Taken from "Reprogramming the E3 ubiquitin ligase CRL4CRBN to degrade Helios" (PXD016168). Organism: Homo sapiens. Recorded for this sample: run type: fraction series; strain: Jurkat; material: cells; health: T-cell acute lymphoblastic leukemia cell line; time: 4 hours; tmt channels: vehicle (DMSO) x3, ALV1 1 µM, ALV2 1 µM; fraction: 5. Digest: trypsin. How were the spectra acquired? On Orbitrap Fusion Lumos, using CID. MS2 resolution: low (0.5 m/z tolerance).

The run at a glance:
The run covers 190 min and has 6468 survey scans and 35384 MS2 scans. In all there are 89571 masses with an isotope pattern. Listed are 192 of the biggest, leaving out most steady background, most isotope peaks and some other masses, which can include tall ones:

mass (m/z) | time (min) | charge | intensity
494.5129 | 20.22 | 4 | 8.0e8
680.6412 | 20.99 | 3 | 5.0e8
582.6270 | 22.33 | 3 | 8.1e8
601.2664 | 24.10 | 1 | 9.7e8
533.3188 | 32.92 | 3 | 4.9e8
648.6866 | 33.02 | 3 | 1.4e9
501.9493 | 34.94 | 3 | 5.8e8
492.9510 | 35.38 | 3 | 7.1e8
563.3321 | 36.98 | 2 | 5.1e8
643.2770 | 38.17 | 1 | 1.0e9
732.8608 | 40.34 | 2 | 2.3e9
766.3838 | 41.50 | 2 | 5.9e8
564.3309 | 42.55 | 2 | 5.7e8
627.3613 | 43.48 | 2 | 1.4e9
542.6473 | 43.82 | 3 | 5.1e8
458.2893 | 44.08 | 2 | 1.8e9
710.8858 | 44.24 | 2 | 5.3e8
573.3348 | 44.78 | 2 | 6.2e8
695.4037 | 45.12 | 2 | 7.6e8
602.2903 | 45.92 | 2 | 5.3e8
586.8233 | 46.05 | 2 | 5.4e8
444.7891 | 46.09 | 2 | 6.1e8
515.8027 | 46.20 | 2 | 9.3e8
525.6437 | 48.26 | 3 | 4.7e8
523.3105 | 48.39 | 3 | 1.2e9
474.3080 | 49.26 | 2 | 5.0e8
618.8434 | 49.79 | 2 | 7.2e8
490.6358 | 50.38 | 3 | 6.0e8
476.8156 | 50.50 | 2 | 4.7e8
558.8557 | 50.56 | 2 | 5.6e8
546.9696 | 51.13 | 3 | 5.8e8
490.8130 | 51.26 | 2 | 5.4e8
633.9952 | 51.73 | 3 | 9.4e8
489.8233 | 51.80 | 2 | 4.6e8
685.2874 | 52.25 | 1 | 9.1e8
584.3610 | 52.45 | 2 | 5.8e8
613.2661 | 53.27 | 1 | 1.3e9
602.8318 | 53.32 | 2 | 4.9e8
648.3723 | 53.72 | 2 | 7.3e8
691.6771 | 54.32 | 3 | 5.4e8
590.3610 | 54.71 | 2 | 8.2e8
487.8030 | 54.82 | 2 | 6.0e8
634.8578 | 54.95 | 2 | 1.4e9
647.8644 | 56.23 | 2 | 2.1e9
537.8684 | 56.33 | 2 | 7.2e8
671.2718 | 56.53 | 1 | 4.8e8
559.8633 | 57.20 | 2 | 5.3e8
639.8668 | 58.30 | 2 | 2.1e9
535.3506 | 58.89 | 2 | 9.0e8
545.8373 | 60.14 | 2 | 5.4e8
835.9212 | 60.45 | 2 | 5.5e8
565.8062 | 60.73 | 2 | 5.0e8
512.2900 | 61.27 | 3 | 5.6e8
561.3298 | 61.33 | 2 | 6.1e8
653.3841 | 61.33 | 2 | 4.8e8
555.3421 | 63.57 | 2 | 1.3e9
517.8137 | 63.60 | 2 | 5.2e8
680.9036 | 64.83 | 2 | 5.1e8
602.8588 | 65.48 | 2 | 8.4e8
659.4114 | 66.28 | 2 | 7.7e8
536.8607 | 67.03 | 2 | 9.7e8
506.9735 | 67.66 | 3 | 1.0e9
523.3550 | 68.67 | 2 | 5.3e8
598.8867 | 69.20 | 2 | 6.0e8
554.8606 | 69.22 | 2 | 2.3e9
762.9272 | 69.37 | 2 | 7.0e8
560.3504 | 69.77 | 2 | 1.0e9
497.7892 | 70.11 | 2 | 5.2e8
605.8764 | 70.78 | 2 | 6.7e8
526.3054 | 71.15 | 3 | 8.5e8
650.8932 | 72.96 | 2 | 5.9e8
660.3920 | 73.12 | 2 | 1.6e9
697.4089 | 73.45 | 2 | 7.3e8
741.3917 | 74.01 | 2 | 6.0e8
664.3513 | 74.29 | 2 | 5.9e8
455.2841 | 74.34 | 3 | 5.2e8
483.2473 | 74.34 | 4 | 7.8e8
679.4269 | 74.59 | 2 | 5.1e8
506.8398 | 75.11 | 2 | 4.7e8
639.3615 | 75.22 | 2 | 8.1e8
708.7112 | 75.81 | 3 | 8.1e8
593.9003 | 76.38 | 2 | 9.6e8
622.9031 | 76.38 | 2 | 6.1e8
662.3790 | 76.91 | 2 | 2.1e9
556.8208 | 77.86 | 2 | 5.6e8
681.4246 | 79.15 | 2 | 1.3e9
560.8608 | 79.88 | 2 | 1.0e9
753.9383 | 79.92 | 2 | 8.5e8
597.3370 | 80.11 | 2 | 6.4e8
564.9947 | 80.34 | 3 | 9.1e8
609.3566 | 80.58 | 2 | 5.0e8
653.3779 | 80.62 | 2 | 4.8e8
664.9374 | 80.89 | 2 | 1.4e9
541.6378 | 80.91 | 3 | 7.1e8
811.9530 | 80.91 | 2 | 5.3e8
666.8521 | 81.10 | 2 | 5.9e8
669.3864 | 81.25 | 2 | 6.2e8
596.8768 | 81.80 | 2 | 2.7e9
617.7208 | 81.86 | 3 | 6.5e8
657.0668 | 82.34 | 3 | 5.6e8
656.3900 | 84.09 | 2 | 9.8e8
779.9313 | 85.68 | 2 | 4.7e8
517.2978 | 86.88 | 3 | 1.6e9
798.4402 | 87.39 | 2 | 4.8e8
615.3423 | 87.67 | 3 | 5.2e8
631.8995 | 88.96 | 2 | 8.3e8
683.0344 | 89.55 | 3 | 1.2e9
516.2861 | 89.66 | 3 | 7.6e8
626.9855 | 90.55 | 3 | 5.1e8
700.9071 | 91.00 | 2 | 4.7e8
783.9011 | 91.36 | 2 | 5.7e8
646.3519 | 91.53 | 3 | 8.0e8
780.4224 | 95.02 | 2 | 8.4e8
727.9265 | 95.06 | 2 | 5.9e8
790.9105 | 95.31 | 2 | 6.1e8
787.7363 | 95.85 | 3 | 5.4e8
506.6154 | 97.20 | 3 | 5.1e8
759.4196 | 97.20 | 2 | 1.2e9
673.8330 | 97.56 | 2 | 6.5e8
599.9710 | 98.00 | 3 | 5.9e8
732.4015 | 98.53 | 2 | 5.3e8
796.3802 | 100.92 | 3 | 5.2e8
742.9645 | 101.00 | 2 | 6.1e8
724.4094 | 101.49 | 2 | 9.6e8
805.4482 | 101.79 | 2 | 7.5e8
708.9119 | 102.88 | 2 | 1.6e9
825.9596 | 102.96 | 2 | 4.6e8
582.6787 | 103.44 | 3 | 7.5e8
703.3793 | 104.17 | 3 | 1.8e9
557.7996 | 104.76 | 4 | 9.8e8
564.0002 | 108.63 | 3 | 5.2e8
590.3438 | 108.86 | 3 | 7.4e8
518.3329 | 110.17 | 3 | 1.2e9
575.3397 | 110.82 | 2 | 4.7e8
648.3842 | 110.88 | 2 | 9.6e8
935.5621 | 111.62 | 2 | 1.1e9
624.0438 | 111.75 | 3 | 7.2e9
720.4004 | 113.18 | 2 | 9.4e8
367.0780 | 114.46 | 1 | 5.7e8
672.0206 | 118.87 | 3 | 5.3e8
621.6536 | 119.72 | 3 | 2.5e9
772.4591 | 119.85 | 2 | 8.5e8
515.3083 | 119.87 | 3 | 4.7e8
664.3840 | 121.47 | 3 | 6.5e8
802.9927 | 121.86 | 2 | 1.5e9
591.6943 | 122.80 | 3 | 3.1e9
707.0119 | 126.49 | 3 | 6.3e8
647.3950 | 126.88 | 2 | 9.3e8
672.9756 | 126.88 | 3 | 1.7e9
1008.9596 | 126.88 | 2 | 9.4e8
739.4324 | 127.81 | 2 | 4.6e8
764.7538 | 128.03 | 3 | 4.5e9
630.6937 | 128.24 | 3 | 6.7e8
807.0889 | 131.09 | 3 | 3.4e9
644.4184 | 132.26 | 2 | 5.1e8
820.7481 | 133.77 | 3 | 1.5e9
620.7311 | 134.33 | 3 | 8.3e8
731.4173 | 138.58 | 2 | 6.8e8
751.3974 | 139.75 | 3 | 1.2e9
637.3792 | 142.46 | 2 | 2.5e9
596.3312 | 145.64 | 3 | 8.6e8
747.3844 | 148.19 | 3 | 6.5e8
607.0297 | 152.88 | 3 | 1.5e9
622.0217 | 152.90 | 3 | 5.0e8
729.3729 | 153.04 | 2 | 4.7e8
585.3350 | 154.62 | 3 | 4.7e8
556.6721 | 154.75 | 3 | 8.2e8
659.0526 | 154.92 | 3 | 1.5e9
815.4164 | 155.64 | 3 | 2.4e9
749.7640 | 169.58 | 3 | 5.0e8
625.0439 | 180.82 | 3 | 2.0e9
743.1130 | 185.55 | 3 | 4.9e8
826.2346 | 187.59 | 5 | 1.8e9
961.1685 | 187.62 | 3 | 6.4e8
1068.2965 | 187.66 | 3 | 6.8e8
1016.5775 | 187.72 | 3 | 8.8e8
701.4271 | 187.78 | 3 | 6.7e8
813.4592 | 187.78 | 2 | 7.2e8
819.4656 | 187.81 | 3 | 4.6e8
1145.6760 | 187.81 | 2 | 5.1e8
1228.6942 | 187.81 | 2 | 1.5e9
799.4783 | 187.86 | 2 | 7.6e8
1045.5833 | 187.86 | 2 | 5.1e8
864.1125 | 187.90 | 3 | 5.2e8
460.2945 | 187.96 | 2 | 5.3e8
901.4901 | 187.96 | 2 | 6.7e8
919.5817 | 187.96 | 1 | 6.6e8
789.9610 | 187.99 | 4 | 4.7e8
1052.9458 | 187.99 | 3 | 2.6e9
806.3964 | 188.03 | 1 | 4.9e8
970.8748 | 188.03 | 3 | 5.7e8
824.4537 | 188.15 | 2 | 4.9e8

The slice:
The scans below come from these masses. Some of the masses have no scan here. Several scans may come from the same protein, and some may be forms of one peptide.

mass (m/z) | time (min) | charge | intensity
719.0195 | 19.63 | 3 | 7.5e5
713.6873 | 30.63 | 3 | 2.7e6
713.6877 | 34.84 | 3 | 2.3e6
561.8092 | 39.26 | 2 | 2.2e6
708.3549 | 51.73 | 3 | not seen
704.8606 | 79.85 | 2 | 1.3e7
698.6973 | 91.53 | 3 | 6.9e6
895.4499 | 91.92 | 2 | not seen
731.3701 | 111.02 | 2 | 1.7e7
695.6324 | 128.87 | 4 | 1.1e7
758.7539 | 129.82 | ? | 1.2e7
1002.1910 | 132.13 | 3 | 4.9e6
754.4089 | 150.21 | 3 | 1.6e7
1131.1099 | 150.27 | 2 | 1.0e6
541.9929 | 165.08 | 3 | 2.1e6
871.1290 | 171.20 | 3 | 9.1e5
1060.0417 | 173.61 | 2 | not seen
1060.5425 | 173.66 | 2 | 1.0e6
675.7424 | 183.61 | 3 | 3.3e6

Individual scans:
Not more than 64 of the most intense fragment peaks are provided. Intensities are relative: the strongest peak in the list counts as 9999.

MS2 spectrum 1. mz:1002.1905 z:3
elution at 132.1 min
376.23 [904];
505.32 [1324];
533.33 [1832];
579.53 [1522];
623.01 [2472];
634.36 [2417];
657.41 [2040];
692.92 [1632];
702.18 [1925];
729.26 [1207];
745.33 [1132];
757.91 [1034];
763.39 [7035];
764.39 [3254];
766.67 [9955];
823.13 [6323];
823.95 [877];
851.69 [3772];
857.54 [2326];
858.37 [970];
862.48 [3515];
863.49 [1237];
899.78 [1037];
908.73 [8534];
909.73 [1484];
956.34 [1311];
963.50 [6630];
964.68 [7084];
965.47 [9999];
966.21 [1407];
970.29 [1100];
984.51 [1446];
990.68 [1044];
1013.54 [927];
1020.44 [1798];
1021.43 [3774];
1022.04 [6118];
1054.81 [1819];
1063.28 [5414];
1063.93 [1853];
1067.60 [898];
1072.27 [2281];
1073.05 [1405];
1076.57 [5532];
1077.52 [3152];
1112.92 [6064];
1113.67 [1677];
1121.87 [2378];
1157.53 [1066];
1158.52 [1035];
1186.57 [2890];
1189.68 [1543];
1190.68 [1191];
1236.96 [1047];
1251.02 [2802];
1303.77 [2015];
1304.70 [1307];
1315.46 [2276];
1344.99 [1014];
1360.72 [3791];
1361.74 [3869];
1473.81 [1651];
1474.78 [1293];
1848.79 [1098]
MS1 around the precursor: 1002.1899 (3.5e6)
Putative peptide: [TMT6plex]-SSEPVQYHSSAELGNLLTVEEEK[TMT6plex] (0.99)
From: Ral GTPase-activating protein subunit alpha-2 (RALGAPA2, Q2PPJ7)
Peak annotations: 376.23 (y1), 505.32 (y2), 533.33 (b3), 579.53 (b8²⁺), 623.01 (b9²⁺), 634.36 (y3), 692.92 (b11-H2O²⁺), 702.18 (b11²⁺), 745.33 (y4-H2O), 763.39 (y4), 764.39 (y4 isotope), 766.67 (b12²⁺), 823.13 (b13²⁺), 851.69 (b14²⁺), 857.54 (b6), 858.37 (b6 isotope), 862.48 (y5), 863.49 (y5 isotope), 908.73 (b15²⁺), 963.50 (y6), 965.47 (b16²⁺), 984.51 (y16-NH3²⁺ or y16-H2O²⁺), 1020.44 (b7), 1021.43 (b17²⁺), 1063.28 (b18-H2O²⁺), 1072.27 (b18²⁺), 1076.57 (y7), 1077.52 (y7 isotope), 1121.87 (b19²⁺), 1157.53 (b8), 1186.57 (b20²⁺), 1189.68 (y8), 1190.68 (y8 isotope), 1236.96 (y20²⁺), 1251.02 (b21²⁺), 1303.77 (y9), 1304.70 (y9 isotope), 1315.46 (b22²⁺), 1344.99 (y22²⁺), 1360.72 (y10), 1361.74 (y10 isotope), 1473.81 (y11), 1474.78 (y11 isotope)

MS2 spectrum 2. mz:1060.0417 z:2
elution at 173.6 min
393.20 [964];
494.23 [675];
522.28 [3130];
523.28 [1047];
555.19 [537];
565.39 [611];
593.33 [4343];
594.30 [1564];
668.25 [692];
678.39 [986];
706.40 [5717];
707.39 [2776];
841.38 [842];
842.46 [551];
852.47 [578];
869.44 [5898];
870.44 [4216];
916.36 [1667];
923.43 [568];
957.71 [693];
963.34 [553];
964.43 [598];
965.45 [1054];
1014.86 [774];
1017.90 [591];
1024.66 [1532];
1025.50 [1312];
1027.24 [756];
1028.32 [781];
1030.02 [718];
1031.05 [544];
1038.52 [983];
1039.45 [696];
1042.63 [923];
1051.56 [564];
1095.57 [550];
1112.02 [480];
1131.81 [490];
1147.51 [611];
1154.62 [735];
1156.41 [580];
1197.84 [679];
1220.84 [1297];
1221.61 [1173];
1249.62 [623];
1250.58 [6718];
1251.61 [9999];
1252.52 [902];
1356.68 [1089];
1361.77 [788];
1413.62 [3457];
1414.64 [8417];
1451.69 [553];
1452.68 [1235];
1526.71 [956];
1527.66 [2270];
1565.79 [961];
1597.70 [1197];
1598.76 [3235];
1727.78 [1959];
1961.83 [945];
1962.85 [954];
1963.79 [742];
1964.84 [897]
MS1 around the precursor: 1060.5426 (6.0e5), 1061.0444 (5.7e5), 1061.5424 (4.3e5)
Putative peptide: [TMT6plex]-YEAIYPETAAILGYC[Carbamidomethyl]R (0.99)
From: DNA repair protein complementing XP-C cells (XPC, Q01831)
Peak annotations: 393.20 (b1), 494.23 (a2), 522.28 (b2), 523.28 (b2 isotope), 555.19 (y4), 565.39 (a3), 593.33 (b3), 594.30 (b3 isotope), 668.25 (y5), 678.39 (a4), 706.40 (b4), 707.39 (b4 isotope), 841.38 (a5), 852.47 (y7), 869.44 (b5), 870.44 (b5 isotope), 923.43 (y8), 1024.66 (y9), 1095.57 (b7), 1249.62 (b9-H2O), 1250.58 (y11), 1413.62 (y12), 1451.69 (b11), 1526.71 (y13), 1597.70 (y14)

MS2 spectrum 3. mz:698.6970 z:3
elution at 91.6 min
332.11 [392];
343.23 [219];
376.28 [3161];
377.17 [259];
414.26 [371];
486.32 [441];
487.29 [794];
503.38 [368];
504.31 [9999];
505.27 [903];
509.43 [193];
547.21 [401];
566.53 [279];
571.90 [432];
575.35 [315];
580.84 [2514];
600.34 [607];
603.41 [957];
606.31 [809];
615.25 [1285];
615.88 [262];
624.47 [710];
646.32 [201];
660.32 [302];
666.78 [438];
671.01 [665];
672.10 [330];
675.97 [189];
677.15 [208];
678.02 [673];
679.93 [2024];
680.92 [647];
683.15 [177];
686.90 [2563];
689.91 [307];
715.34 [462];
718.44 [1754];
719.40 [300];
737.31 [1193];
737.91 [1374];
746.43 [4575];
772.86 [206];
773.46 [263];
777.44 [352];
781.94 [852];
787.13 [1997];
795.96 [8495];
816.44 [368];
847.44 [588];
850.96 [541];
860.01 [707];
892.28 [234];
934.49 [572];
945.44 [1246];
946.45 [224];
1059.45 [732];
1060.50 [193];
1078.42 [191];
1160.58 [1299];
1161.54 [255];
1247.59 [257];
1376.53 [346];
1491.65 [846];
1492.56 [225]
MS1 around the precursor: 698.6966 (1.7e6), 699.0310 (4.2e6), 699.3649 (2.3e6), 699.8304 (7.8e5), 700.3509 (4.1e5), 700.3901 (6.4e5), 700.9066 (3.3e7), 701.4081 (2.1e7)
Putative peptide: [TMT6plex]-LAWDTENTSEDVQK[TMT6plex] (0.99)
From: Nuclear protein MDM1 (MDM1, Q8TC05)
Peak annotations: 343.23 (b1), 376.28 (y1), 377.17 (y1 isotope), 414.26 (b2), 486.32 (y2-H2O), 487.29 (y2-NH3), 504.31 (y2), 505.27 (y2 isotope), 571.90 (b8-H2O²⁺), 575.35 (y8²⁺), 580.84 (b8²⁺), 600.34 (b3), 603.41 (y3), 615.25 (b9-H2O²⁺), 624.47 (b9²⁺), 679.93 (b10-H2O²⁺), 715.34 (b4), 718.44 (y4), 719.40 (y4 isotope), 737.31 (b11-H2O²⁺), 746.43 (b11²⁺), 787.13 (b12-H2O²⁺), 795.96 (b12²⁺), 816.44 (b5), 847.44 (y5), 850.96 (b13-H2O²⁺), 860.01 (b13²⁺), 934.49 (y6), 945.44 (b6), 946.45 (b6 isotope), 1059.45 (b7), 1060.50 (b7 isotope), 1160.58 (b8), 1161.54 (b8 isotope), 1247.59 (b9), 1376.53 (b10), 1491.65 (b11), 1492.56 (b11 isotope)

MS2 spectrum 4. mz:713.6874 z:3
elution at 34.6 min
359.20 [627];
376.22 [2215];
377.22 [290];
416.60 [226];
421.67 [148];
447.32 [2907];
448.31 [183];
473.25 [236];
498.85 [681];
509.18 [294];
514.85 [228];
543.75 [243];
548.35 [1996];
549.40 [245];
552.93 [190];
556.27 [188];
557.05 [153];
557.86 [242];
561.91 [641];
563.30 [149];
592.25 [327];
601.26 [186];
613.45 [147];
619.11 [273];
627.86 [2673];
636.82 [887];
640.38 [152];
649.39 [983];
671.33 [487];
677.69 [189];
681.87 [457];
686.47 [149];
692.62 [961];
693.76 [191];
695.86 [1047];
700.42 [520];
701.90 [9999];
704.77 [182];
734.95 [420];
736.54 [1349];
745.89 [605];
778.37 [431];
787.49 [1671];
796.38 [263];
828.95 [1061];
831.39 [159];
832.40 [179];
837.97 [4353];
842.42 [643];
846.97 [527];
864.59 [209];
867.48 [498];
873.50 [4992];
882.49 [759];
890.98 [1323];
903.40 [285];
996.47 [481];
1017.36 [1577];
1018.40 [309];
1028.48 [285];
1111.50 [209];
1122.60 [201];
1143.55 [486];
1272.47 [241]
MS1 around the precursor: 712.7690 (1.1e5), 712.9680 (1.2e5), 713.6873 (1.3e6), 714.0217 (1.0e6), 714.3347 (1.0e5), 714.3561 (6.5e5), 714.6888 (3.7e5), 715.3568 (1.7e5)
Putative peptide: [TMT6plex]-ENPDM[Oxidation]ANPSAMSTTAK[TMT6plex] (0.99)
From: Sterile alpha motif domain-containing protein 9 (SAMD9, Q5K651)
Peak annotations: 376.22 (y1), 377.22 (y1 isotope), 447.32 (y2), 448.31 (y2 isotope), 473.25 (b2), 548.35 (y3), 549.40 (y3 isotope), 557.86 (b8²⁺), 561.91 (y9²⁺), 592.25 (b9-H2O²⁺), 627.86 (b10-H2O²⁺), 636.82 (b10²⁺), 649.39 (y4), 701.90 (b11²⁺), 736.54 (y5), 745.89 (b12²⁺), 787.49 (b13-H2O²⁺), 796.38 (b13²⁺), 832.40 (b5), 837.97 (b14-H2O²⁺), 846.97 (b14²⁺), 867.48 (y6), 873.50 (b15-H2O²⁺), 890.98 (y15²⁺), 903.40 (b6), 1017.36 (b7), 1018.40 (b7 isotope), 1122.60 (y9), 1272.47 (b10)

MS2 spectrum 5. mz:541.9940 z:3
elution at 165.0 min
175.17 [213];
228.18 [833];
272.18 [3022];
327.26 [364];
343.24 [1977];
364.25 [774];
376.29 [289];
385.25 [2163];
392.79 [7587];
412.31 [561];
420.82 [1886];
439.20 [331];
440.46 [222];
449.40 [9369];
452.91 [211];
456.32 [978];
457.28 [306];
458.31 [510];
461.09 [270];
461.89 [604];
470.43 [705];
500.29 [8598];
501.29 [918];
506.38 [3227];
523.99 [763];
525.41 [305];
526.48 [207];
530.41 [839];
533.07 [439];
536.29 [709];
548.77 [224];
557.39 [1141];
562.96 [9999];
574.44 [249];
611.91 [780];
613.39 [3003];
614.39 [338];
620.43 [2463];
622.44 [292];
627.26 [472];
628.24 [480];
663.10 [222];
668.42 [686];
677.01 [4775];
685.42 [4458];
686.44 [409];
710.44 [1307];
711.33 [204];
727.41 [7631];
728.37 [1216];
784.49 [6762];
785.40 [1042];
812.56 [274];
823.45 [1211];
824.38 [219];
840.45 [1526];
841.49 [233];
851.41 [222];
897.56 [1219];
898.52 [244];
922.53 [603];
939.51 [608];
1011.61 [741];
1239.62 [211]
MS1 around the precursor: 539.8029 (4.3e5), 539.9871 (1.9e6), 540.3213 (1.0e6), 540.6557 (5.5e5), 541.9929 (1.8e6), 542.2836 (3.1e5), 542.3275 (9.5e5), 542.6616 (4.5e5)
Putative peptide: [TMT6plex]-VEVQVLNIDIPR (0.99)
From: S1 RNA-binding domain-containing protein 1 (SRBD1, Q8N5C6)
Peak annotations: 175.17 (y1), 272.18 (y2), 343.24 (b4²⁺), 364.25 (y6²⁺), 385.25 (y3), 392.79 (b5²⁺), 420.82 (y7²⁺), 449.40 (b6²⁺), 458.31 (b2), 470.43 (y8²⁺), 500.29 (y4), 501.29 (y4 isotope), 506.38 (b7²⁺), 525.41 (y9-H2O²⁺), 557.39 (b3), 562.96 (b8²⁺), 613.39 (y5), 614.39 (y5 isotope), 620.43 (b9²⁺), 677.01 (b10²⁺), 685.42 (b4), 686.44 (b4 isotope), 710.44 (y6-NH3), 711.33 (y6-NH3 isotope), 727.41 (y6), 728.37 (y6 isotope), 784.49 (b5), 785.40 (b5 isotope), 823.45 (y7-NH3), 824.38 (y7-NH3 isotope), 840.45 (y7), 841.49 (y7 isotope), 897.56 (b6), 898.52 (b6 isotope), 922.53 (y8-NH3), 939.51 (y8), 1011.61 (b7), 1239.62 (b9)

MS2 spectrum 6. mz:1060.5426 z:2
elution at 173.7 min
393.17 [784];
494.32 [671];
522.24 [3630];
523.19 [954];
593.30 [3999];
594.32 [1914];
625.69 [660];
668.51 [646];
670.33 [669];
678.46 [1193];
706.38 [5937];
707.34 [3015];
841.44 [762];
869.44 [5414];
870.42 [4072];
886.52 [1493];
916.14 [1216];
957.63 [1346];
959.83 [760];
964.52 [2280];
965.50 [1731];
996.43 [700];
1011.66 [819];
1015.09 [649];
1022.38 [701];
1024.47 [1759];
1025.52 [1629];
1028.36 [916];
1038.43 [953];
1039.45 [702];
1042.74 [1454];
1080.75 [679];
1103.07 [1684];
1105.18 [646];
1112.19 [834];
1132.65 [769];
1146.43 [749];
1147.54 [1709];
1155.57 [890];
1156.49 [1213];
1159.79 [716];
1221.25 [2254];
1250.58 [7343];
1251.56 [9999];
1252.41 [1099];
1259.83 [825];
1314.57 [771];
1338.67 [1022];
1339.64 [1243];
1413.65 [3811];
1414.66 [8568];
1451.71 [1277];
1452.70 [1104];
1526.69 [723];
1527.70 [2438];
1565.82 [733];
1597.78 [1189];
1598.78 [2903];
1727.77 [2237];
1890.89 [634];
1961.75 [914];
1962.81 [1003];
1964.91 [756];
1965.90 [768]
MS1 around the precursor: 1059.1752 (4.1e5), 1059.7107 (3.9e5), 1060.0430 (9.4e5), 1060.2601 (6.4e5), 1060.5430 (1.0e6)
Putative peptide: [TMT6plex]-YEAIYPETAAILGYC[Carbamidomethyl]R at M+1 (0.99)
From: DNA repair protein complementing XP-C cells (XPC, Q01831)
Peak annotations: 393.17 (b1), 494.32 (a2), 522.24 (b2), 523.19 (b2 isotope), 593.30 (b3), 594.32 (b3 isotope), 625.69 (y11²⁺), 678.46 (a4), 706.38 (b4), 707.34 (b4 isotope), 841.44 (a5), 869.44 (b5), 1024.47 (y9), 1250.58 (y11), 1338.67 (b10), 1413.65 (y12), 1451.71 (b11), 1452.70 (b11 isotope), 1526.69 (y13), 1597.78 (y14)

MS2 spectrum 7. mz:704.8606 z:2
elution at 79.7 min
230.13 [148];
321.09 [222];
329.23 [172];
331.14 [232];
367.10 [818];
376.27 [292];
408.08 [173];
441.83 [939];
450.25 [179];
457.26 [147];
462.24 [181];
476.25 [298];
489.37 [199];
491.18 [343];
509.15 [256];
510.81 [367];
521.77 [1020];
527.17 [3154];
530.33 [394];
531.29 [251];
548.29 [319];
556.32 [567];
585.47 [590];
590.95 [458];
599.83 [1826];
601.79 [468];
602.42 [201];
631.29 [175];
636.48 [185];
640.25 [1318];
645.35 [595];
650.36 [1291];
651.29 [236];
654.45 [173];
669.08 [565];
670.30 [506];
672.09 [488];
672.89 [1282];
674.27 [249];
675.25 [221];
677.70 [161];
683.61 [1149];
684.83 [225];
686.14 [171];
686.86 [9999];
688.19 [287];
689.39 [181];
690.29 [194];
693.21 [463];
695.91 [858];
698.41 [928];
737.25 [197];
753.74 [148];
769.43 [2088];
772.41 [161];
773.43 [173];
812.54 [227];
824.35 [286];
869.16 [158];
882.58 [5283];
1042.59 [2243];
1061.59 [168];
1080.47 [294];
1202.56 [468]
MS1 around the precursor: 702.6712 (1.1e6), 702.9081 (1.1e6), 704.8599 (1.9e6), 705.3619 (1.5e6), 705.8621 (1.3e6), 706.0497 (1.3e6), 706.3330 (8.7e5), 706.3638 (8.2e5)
Putative peptide: [TMT6plex]-VQQIALC[Carbamidomethyl]C[Carbamidomethyl]ST (0.99)
From: PHD finger protein 20 (PHF20, Q9BVI0)
Peak annotations: 367.10 (y3), 509.15 (y4-H2O), 527.17 (y4), 585.47 (b3), 640.25 (y5), 693.21 (y6-H2O), 695.91 (p-H2O²⁺), 698.41 (b4), 769.43 (b5), 824.35 (y7), 882.58 (b6), 1042.59 (b7), 1080.47 (y9), 1202.56 (b8)

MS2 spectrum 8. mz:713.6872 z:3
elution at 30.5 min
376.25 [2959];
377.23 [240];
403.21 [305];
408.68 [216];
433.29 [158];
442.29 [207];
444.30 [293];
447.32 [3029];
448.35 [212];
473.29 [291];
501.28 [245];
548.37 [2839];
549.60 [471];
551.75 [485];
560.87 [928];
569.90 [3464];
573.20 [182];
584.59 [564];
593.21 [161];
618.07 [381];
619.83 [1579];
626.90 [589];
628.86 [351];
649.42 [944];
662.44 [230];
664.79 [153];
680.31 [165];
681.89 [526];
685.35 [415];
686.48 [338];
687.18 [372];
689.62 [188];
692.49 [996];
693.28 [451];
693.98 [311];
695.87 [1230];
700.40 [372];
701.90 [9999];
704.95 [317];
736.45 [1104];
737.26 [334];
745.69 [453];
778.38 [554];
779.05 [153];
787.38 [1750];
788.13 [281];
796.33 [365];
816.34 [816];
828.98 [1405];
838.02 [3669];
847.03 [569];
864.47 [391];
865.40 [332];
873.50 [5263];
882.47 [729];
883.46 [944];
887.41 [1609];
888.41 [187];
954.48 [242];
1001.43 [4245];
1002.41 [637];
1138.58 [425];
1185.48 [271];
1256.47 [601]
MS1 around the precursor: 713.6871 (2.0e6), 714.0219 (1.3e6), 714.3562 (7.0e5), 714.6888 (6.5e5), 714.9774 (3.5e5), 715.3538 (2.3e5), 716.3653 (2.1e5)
Same precursor as scan 4, but 4 min earlier. A modification may sit on another residue here, which would move the fragments between the two sites. The peaks in common include scan 4's b2, b13²⁺, b14²⁺, y1, y2, y3, y4 and y5.
Putative peptide: [TMT6plex]-ENPDMANPSAM[Oxidation]STTAK[TMT6plex] (0.99)
From: Sterile alpha motif domain-containing protein 9 (SAMD9, Q5K651)
Peak annotations: 376.25 (y1), 377.23 (y1 isotope), 442.29 (y6²⁺), 447.32 (y2), 448.35 (y2 isotope), 473.29 (b2), 548.37 (y3), 560.87 (y9-H2O²⁺), 569.90 (y9²⁺), 619.83 (b10-H2O²⁺), 626.90 (y10²⁺), 628.86 (b10²⁺), 649.42 (y4), 662.44 (y11²⁺), 685.35 (b4), 736.45 (y5), 737.26 (y5 isotope), 787.38 (b13-H2O²⁺), 796.33 (b13²⁺), 816.34 (b5), 838.02 (b14-H2O²⁺), 847.03 (b14²⁺), 873.50 (b15-H2O²⁺), 883.46 (y6), 887.41 (b6), 888.41 (b6 isotope), 954.48 (y7), 1001.43 (b7), 1002.41 (b7 isotope), 1138.58 (y9), 1185.48 (b9), 1256.47 (b10)

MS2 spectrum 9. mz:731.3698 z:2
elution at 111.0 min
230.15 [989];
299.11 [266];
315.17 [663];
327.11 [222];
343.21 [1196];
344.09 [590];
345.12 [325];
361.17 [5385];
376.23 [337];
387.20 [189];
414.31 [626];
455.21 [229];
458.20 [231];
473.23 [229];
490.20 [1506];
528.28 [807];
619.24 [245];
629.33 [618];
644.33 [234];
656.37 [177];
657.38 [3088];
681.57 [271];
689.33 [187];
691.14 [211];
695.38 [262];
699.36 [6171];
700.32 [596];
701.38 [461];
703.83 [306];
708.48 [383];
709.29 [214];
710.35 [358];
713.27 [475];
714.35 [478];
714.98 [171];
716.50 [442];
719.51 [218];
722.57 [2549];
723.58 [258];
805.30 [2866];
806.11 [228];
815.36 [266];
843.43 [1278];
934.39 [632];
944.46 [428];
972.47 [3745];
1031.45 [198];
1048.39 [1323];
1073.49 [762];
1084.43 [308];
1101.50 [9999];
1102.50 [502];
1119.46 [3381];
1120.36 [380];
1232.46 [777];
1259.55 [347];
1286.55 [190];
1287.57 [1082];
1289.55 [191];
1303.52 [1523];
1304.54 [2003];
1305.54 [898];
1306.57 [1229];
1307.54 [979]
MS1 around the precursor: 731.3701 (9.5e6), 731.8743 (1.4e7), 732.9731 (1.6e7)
Putative peptide: [TMT6plex]-IANEWEEWR (0.99)
From: EVI5-like protein (EVI5L, Q96CN4)
Peak annotations: 315.17 (a1), 343.21 (b1), 361.17 (y2), 414.31 (b2), 473.23 (y3-NH3), 490.20 (y3), 528.28 (b3), 619.24 (y4), 629.33 (a4), 657.38 (b4), 722.57 (p-H2O²⁺), 805.30 (y5), 806.11 (y5 isotope), 843.43 (b5), 934.39 (y6), 944.46 (a6), 972.47 (b6), 1031.45 (y7-NH3), 1048.39 (y7), 1073.49 (a7), 1084.43 (b7-NH3), 1101.50 (b7), 1119.46 (y8), 1120.36 (y8 isotope), 1259.55 (a8), 1287.57 (b8)

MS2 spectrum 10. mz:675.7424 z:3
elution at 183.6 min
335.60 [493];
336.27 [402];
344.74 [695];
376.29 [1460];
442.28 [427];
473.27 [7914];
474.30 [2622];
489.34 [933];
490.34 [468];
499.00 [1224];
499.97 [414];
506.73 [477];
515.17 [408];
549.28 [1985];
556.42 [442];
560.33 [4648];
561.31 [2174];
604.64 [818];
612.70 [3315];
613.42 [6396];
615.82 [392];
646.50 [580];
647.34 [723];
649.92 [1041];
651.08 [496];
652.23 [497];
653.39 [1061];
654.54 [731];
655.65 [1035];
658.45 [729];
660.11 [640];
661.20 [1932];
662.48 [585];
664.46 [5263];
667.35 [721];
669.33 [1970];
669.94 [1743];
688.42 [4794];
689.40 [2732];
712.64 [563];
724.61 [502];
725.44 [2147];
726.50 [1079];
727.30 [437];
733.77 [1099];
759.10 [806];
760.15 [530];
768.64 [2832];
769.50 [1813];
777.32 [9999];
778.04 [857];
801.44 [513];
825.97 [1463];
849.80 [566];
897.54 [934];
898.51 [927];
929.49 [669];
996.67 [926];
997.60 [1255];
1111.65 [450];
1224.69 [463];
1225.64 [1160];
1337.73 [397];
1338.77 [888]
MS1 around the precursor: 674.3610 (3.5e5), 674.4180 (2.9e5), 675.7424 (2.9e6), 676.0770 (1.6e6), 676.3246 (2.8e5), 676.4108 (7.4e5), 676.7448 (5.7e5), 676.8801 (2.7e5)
Putative peptide: [TMT6plex]-VLGILGDVNNIQSPK[TMT6plex] (0.99)
From: Ral GTPase-activating protein subunit alpha-2 (RALGAPA2, Q2PPJ7)
Peak annotations: 344.74 (y4²⁺), 376.29 (y1), 442.28 (b2), 473.27 (y2), 474.30 (y2 isotope), 499.00 (b8²⁺), 515.17 (y7²⁺), 560.33 (y3), 561.31 (y3 isotope), 612.70 (b10²⁺), 669.33 (b11²⁺), 688.42 (y4), 689.40 (y4 isotope), 725.44 (b5), 726.50 (b5 isotope), 733.77 (b12²⁺), 777.32 (b13²⁺), 801.44 (y5), 825.97 (b14²⁺), 897.54 (b7), 996.67 (b8), 1111.65 (y8-NH3), 1224.69 (b10), 1225.64 (y9-H2O), 1337.73 (b11)

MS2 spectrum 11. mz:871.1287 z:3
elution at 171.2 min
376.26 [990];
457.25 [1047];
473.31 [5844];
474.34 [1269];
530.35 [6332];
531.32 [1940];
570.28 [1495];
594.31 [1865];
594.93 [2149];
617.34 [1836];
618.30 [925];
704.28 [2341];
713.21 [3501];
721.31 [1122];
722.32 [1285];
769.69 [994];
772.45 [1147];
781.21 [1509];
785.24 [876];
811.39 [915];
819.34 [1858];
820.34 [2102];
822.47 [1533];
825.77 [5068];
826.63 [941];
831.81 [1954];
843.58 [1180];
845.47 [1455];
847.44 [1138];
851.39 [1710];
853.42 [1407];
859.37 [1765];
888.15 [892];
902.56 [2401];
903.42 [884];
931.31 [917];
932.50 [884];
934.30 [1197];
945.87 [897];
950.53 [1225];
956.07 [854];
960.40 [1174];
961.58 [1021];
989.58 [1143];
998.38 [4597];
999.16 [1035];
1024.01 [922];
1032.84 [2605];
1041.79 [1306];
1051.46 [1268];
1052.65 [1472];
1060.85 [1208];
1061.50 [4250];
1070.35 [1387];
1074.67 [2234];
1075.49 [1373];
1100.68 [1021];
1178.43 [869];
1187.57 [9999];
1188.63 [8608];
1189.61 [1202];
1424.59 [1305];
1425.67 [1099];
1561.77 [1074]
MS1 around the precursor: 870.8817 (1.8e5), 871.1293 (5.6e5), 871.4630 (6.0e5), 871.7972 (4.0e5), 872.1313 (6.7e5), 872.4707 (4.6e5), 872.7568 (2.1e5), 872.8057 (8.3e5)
Putative peptide: [TMT6plex]-SSVQTDINLPYLTMDSSGPK[TMT6plex] (0.99)
From: Stress-70 protein, mitochondrial (HSPA9, P38646)
Peak annotations: 376.26 (y1), 473.31 (y2), 474.34 (y2 isotope), 530.35 (y3), 531.32 (y3 isotope), 617.34 (y4), 618.30 (y4 isotope), 713.21 (y11²⁺), 769.69 (y12²⁺), 781.21 (b12²⁺), 819.34 (y6), 822.47 (b13-H2O²⁺), 847.44 (b6), 888.15 (b14-H2O²⁺), 950.53 (y7), 960.40 (b7), 998.38 (b16²⁺), 1041.79 (b17²⁺), 1051.46 (y8), 1061.50 (b18-H2O²⁺), 1074.67 (b8), 1075.49 (b8 isotope), 1187.57 (b9), 1188.63 (b9 isotope), 1424.59 (y11), 1425.67 (y11 isotope)

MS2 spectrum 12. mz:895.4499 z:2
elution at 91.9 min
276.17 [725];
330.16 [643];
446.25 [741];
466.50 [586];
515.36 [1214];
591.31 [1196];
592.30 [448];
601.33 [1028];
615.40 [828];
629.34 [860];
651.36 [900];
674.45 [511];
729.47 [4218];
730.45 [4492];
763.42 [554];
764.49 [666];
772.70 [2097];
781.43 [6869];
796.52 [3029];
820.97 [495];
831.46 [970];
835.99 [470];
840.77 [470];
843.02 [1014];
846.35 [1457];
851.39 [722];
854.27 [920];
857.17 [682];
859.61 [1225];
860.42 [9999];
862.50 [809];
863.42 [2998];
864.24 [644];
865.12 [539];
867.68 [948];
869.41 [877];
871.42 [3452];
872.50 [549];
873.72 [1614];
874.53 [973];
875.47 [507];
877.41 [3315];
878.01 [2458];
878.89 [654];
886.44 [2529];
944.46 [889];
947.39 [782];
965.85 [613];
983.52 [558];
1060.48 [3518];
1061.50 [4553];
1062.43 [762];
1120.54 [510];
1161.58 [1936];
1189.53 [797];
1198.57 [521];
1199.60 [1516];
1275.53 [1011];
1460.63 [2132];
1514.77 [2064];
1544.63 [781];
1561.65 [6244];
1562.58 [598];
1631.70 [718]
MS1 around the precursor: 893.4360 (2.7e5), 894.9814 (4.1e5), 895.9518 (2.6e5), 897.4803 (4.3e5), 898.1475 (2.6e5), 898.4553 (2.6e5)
Putative peptide: [TMT6plex]-GQSVNMTDVNGQTPL (0.99)
From: Palmitoyltransferase ZDHHC13 (ZDHHC13, Q8IUH4)
Peak annotations: 330.16 (y3), 515.36 (y5), 601.33 (b4), 629.34 (y6), 846.35 (b6), 886.44 (p-H2O²⁺), 944.46 (y9), 947.39 (b7), 1062.43 (b8), 1161.58 (b9), 1189.53 (y11), 1275.53 (b10), 1460.63 (b12), 1544.63 (b13-NH3), 1561.65 (b13), 1562.58 (b13 isotope)

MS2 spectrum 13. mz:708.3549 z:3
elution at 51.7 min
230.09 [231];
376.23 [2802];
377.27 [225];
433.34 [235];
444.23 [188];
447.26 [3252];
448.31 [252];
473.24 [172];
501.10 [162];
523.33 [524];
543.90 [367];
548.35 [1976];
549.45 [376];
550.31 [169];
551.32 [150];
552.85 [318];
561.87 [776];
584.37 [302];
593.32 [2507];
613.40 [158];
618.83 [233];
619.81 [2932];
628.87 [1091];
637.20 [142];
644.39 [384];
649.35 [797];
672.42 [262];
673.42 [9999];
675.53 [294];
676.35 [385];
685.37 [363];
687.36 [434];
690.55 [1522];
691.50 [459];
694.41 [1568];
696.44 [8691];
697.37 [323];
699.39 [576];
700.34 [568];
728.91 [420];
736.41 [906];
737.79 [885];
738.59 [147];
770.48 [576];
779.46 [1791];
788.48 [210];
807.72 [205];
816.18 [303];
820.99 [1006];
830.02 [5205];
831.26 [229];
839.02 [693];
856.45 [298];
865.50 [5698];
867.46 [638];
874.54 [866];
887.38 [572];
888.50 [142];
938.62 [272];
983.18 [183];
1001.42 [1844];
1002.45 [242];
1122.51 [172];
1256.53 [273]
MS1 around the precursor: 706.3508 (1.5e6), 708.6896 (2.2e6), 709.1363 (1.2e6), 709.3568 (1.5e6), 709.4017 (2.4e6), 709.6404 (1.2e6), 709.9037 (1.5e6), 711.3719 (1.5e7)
Against scan 8, the neutral mass is about 16.00 Da lighter. The peaks in common include scan 8's b7, b10, b10²⁺, y1, y2, y3, y4 and y5. Moved by the same mass, divided by the ion's charge: that scan's b14²⁺ to 839.02, y6 to 867.46, y7 to 938.62, y9 to 1122.51, y9²⁺ to 561.87.
Putative peptide: [TMT6plex]-ENPDMANPSAMSTTAK[TMT6plex] (0.99)
From: Sterile alpha motif domain-containing protein 9 (SAMD9, Q5K651)
Peak annotations: 376.23 (y1), 377.27 (y1 isotope), 447.26 (y2), 448.31 (y2 isotope), 473.24 (b2), 548.35 (y3), 549.45 (y3 isotope), 552.85 (y9-H2O²⁺), 561.87 (y9²⁺), 584.37 (b9-H2O²⁺), 593.32 (b9²⁺), 618.83 (y10²⁺), 619.81 (b10-H2O²⁺), 628.87 (b10²⁺), 649.35 (y4), 694.41 (b11²⁺), 728.91 (b12-H2O²⁺), 736.41 (y5), 737.79 (b12²⁺), 779.46 (b13-H2O²⁺), 830.02 (b14-H2O²⁺), 839.02 (b14²⁺), 865.50 (b15-H2O²⁺), 867.46 (y6), 874.54 (b15²⁺), 887.38 (b6), 888.50 (b6 isotope), 938.62 (y7), 1001.42 (b7), 1002.45 (b7 isotope), 1122.51 (y9), 1256.53 (b10)

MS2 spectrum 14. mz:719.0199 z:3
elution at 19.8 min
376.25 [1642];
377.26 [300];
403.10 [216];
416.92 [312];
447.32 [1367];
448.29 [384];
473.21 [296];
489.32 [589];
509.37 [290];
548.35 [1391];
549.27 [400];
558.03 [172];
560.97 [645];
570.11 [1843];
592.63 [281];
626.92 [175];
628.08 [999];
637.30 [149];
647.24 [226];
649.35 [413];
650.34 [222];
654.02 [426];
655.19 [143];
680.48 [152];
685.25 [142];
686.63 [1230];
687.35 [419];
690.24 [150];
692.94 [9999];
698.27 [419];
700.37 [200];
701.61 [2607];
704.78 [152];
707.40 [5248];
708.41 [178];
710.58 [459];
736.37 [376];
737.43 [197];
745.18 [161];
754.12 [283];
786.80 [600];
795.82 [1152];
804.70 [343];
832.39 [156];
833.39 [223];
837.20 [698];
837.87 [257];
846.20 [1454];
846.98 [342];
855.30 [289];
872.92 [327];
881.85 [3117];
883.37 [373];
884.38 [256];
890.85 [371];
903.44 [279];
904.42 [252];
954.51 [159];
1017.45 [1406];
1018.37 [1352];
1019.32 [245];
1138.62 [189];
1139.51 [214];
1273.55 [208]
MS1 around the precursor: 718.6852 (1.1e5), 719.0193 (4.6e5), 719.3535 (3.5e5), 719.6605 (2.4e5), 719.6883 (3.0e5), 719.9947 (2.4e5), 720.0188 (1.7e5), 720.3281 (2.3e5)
Against scan 4, this peptide measures about 16.00 Da heavier. Shared peaks include that scan's b2, b5, b6, b7, y1, y2, y3 and y4. Moved by the same mass, divided by the ion's charge: scan 4's y6 to 883.37, y9 to 1138.62, y9²⁺ to 570.11.
Putative peptide: [TMT6plex]-ENPDM[Oxidation]ANPSAM[Oxidation]STTAK[TMT6plex] (0.99)
From: Sterile alpha motif domain-containing protein 9 (SAMD9, Q5K651)
Peak annotations: 376.25 (y1), 377.26 (y1 isotope), 447.32 (y2), 448.29 (y2 isotope), 473.21 (b2), 548.35 (y3), 549.27 (y3 isotope), 570.11 (y9²⁺), 628.08 (b10-H2O²⁺), 649.35 (y4), 650.34 (y4 isotope), 701.61 (b11-H2O²⁺), 795.82 (b13-H2O²⁺ or b13-NH3²⁺), 832.39 (b5), 881.85 (b15-H2O²⁺), 883.37 (y6), 884.38 (y6 isotope), 903.44 (b6), 954.51 (y7), 1017.45 (b7), 1138.62 (y9)

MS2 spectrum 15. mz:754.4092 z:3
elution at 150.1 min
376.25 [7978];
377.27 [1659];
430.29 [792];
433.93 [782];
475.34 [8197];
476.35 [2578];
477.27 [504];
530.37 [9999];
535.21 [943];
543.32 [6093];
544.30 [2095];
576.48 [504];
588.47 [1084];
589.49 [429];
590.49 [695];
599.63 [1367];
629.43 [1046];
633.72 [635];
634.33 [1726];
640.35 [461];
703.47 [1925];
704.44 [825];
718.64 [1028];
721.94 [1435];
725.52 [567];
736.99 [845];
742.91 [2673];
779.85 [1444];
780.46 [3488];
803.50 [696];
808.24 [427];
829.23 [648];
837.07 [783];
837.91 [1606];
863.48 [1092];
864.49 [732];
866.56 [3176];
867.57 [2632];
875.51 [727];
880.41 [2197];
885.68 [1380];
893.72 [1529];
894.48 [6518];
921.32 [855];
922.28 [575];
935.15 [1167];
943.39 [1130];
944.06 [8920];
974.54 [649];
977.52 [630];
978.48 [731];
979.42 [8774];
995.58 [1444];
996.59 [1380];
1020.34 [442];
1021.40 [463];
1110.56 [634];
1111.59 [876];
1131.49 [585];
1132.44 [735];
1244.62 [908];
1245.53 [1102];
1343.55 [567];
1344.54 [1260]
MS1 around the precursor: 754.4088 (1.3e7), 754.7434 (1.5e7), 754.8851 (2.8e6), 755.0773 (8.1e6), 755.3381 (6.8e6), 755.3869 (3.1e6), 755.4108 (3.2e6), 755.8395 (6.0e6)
Putative peptide: [TMT6plex]-EALPLIEDSSNC[Carbamidomethyl]DIVK[TMT6plex] (0.99)
From: Palmitoyltransferase ZDHHC13 (ZDHHC13, Q8IUH4)
Peak annotations: 376.25 (y1), 377.27 (y1 isotope), 430.29 (b2), 475.34 (y2), 476.35 (y2 isotope), 543.32 (b3), 544.30 (b3 isotope), 576.48 (y8²⁺), 588.47 (y3), 589.49 (y3 isotope), 590.49 (b9-H2O²⁺), 599.63 (b9²⁺), 640.35 (b4), 703.47 (y4), 704.44 (y4 isotope), 725.52 (a5), 779.85 (b12²⁺), 863.48 (y5), 864.49 (y5 isotope), 866.56 (b6), 977.52 (y6), 995.58 (b7), 1110.56 (b8)

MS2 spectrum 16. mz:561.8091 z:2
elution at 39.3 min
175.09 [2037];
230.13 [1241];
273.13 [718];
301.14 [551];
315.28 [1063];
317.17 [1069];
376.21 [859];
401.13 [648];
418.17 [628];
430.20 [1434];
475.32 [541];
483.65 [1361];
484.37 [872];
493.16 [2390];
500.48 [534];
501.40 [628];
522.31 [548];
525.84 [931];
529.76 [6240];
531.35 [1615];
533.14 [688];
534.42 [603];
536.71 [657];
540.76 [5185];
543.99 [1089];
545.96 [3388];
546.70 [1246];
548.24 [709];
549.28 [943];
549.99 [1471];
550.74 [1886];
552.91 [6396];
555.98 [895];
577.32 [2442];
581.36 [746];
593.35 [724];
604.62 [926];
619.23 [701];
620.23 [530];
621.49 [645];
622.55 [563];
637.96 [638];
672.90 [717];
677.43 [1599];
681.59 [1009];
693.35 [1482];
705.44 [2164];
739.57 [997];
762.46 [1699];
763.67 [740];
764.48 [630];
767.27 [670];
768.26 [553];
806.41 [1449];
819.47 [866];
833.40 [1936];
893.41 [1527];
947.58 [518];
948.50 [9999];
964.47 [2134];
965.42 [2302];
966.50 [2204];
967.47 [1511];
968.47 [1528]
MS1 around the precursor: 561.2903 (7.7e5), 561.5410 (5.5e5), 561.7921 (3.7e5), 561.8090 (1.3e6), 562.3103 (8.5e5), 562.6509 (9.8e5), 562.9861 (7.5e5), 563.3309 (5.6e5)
Putative peptide: [TMT6plex]-SLFQGADR (0.99)
From: RNA-binding protein 41 (RBM41, Q96IZ5)
Peak annotations: 175.09 (y1), 273.13 (y2-NH3), 317.17 (b1), 401.13 (y4-NH3), 418.17 (y4), 430.20 (b2), 549.28 (a3), 552.91 (p-H2O²⁺), 577.32 (b3), 677.43 (a4), 693.35 (y6), 705.44 (b4), 762.46 (b5), 806.41 (y7), 833.40 (b6), 948.50 (b7)

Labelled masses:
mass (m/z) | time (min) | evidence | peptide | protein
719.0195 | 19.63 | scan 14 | [TMT6plex]-ENPDM[Oxidation]ANPSAM[Oxidation]STTAK[TMT6plex] | SAMD9
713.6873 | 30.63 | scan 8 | [TMT6plex]-ENPDMANPSAM[Oxidation]STTAK[TMT6plex] | SAMD9
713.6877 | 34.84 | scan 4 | [TMT6plex]-ENPDM[Oxidation]ANPSAMSTTAK[TMT6plex] | SAMD9
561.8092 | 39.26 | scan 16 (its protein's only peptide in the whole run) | [TMT6plex]-SLFQGADR | RBM41 (rests on one peptide)
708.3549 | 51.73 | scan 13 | [TMT6plex]-ENPDMANPSAMSTTAK[TMT6plex] | SAMD9
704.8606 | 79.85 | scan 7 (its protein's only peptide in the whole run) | [TMT6plex]-VQQIALC[Carbamidomethyl]C[Carbamidomethyl]ST | PHF20 (rests on one peptide)
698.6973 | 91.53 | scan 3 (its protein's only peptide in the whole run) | [TMT6plex]-LAWDTENTSEDVQK[TMT6plex] | MDM1 (rests on one peptide)
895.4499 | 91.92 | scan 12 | [TMT6plex]-GQSVNMTDVNGQTPL | ZDHHC13
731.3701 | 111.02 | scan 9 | [TMT6plex]-IANEWEEWR | EVI5L
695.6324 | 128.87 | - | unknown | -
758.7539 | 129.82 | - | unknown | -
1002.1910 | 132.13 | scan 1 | [TMT6plex]-SSEPVQYHSSAELGNLLTVEEEK[TMT6plex] | RALGAPA2
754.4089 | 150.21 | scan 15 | [TMT6plex]-EALPLIEDSSNC[Carbamidomethyl]DIVK[TMT6plex] | ZDHHC13
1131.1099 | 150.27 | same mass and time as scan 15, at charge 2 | [TMT6plex]-EALPLIEDSSNC[Carbamidomethyl]DIVK[TMT6plex] | ZDHHC13
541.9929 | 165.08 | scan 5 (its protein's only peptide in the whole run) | [TMT6plex]-VEVQVLNIDIPR | SRBD1 (rests on one peptide)
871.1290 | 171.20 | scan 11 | [TMT6plex]-SSVQTDINLPYLTMDSSGPK[TMT6plex] | HSPA9
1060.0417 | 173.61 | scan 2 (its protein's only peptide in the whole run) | [TMT6plex]-YEAIYPETAAILGYC[Carbamidomethyl]R | XPC (rests on one peptide)
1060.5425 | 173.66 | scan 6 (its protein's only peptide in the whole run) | [TMT6plex]-YEAIYPETAAILGYC[Carbamidomethyl]R at M+1 | XPC (rests on one peptide)
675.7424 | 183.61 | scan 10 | [TMT6plex]-VLGILGDVNNIQSPK[TMT6plex] | RALGAPA2

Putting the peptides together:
- Scans 1 and 10: 2 peptides of Ral GTPase-activating protein subunit alpha-2 (RALGAPA2, Q2PPJ7). These scans cover residues 935-949 and 1341-1363 of its 1873 residues.
- Scans 12 and 15: 2 peptides of Palmitoyltransferase ZDHHC13 (ZDHHC13, Q8IUH4). These scans cover residues 40-55 and 172-186 of its 622 residues.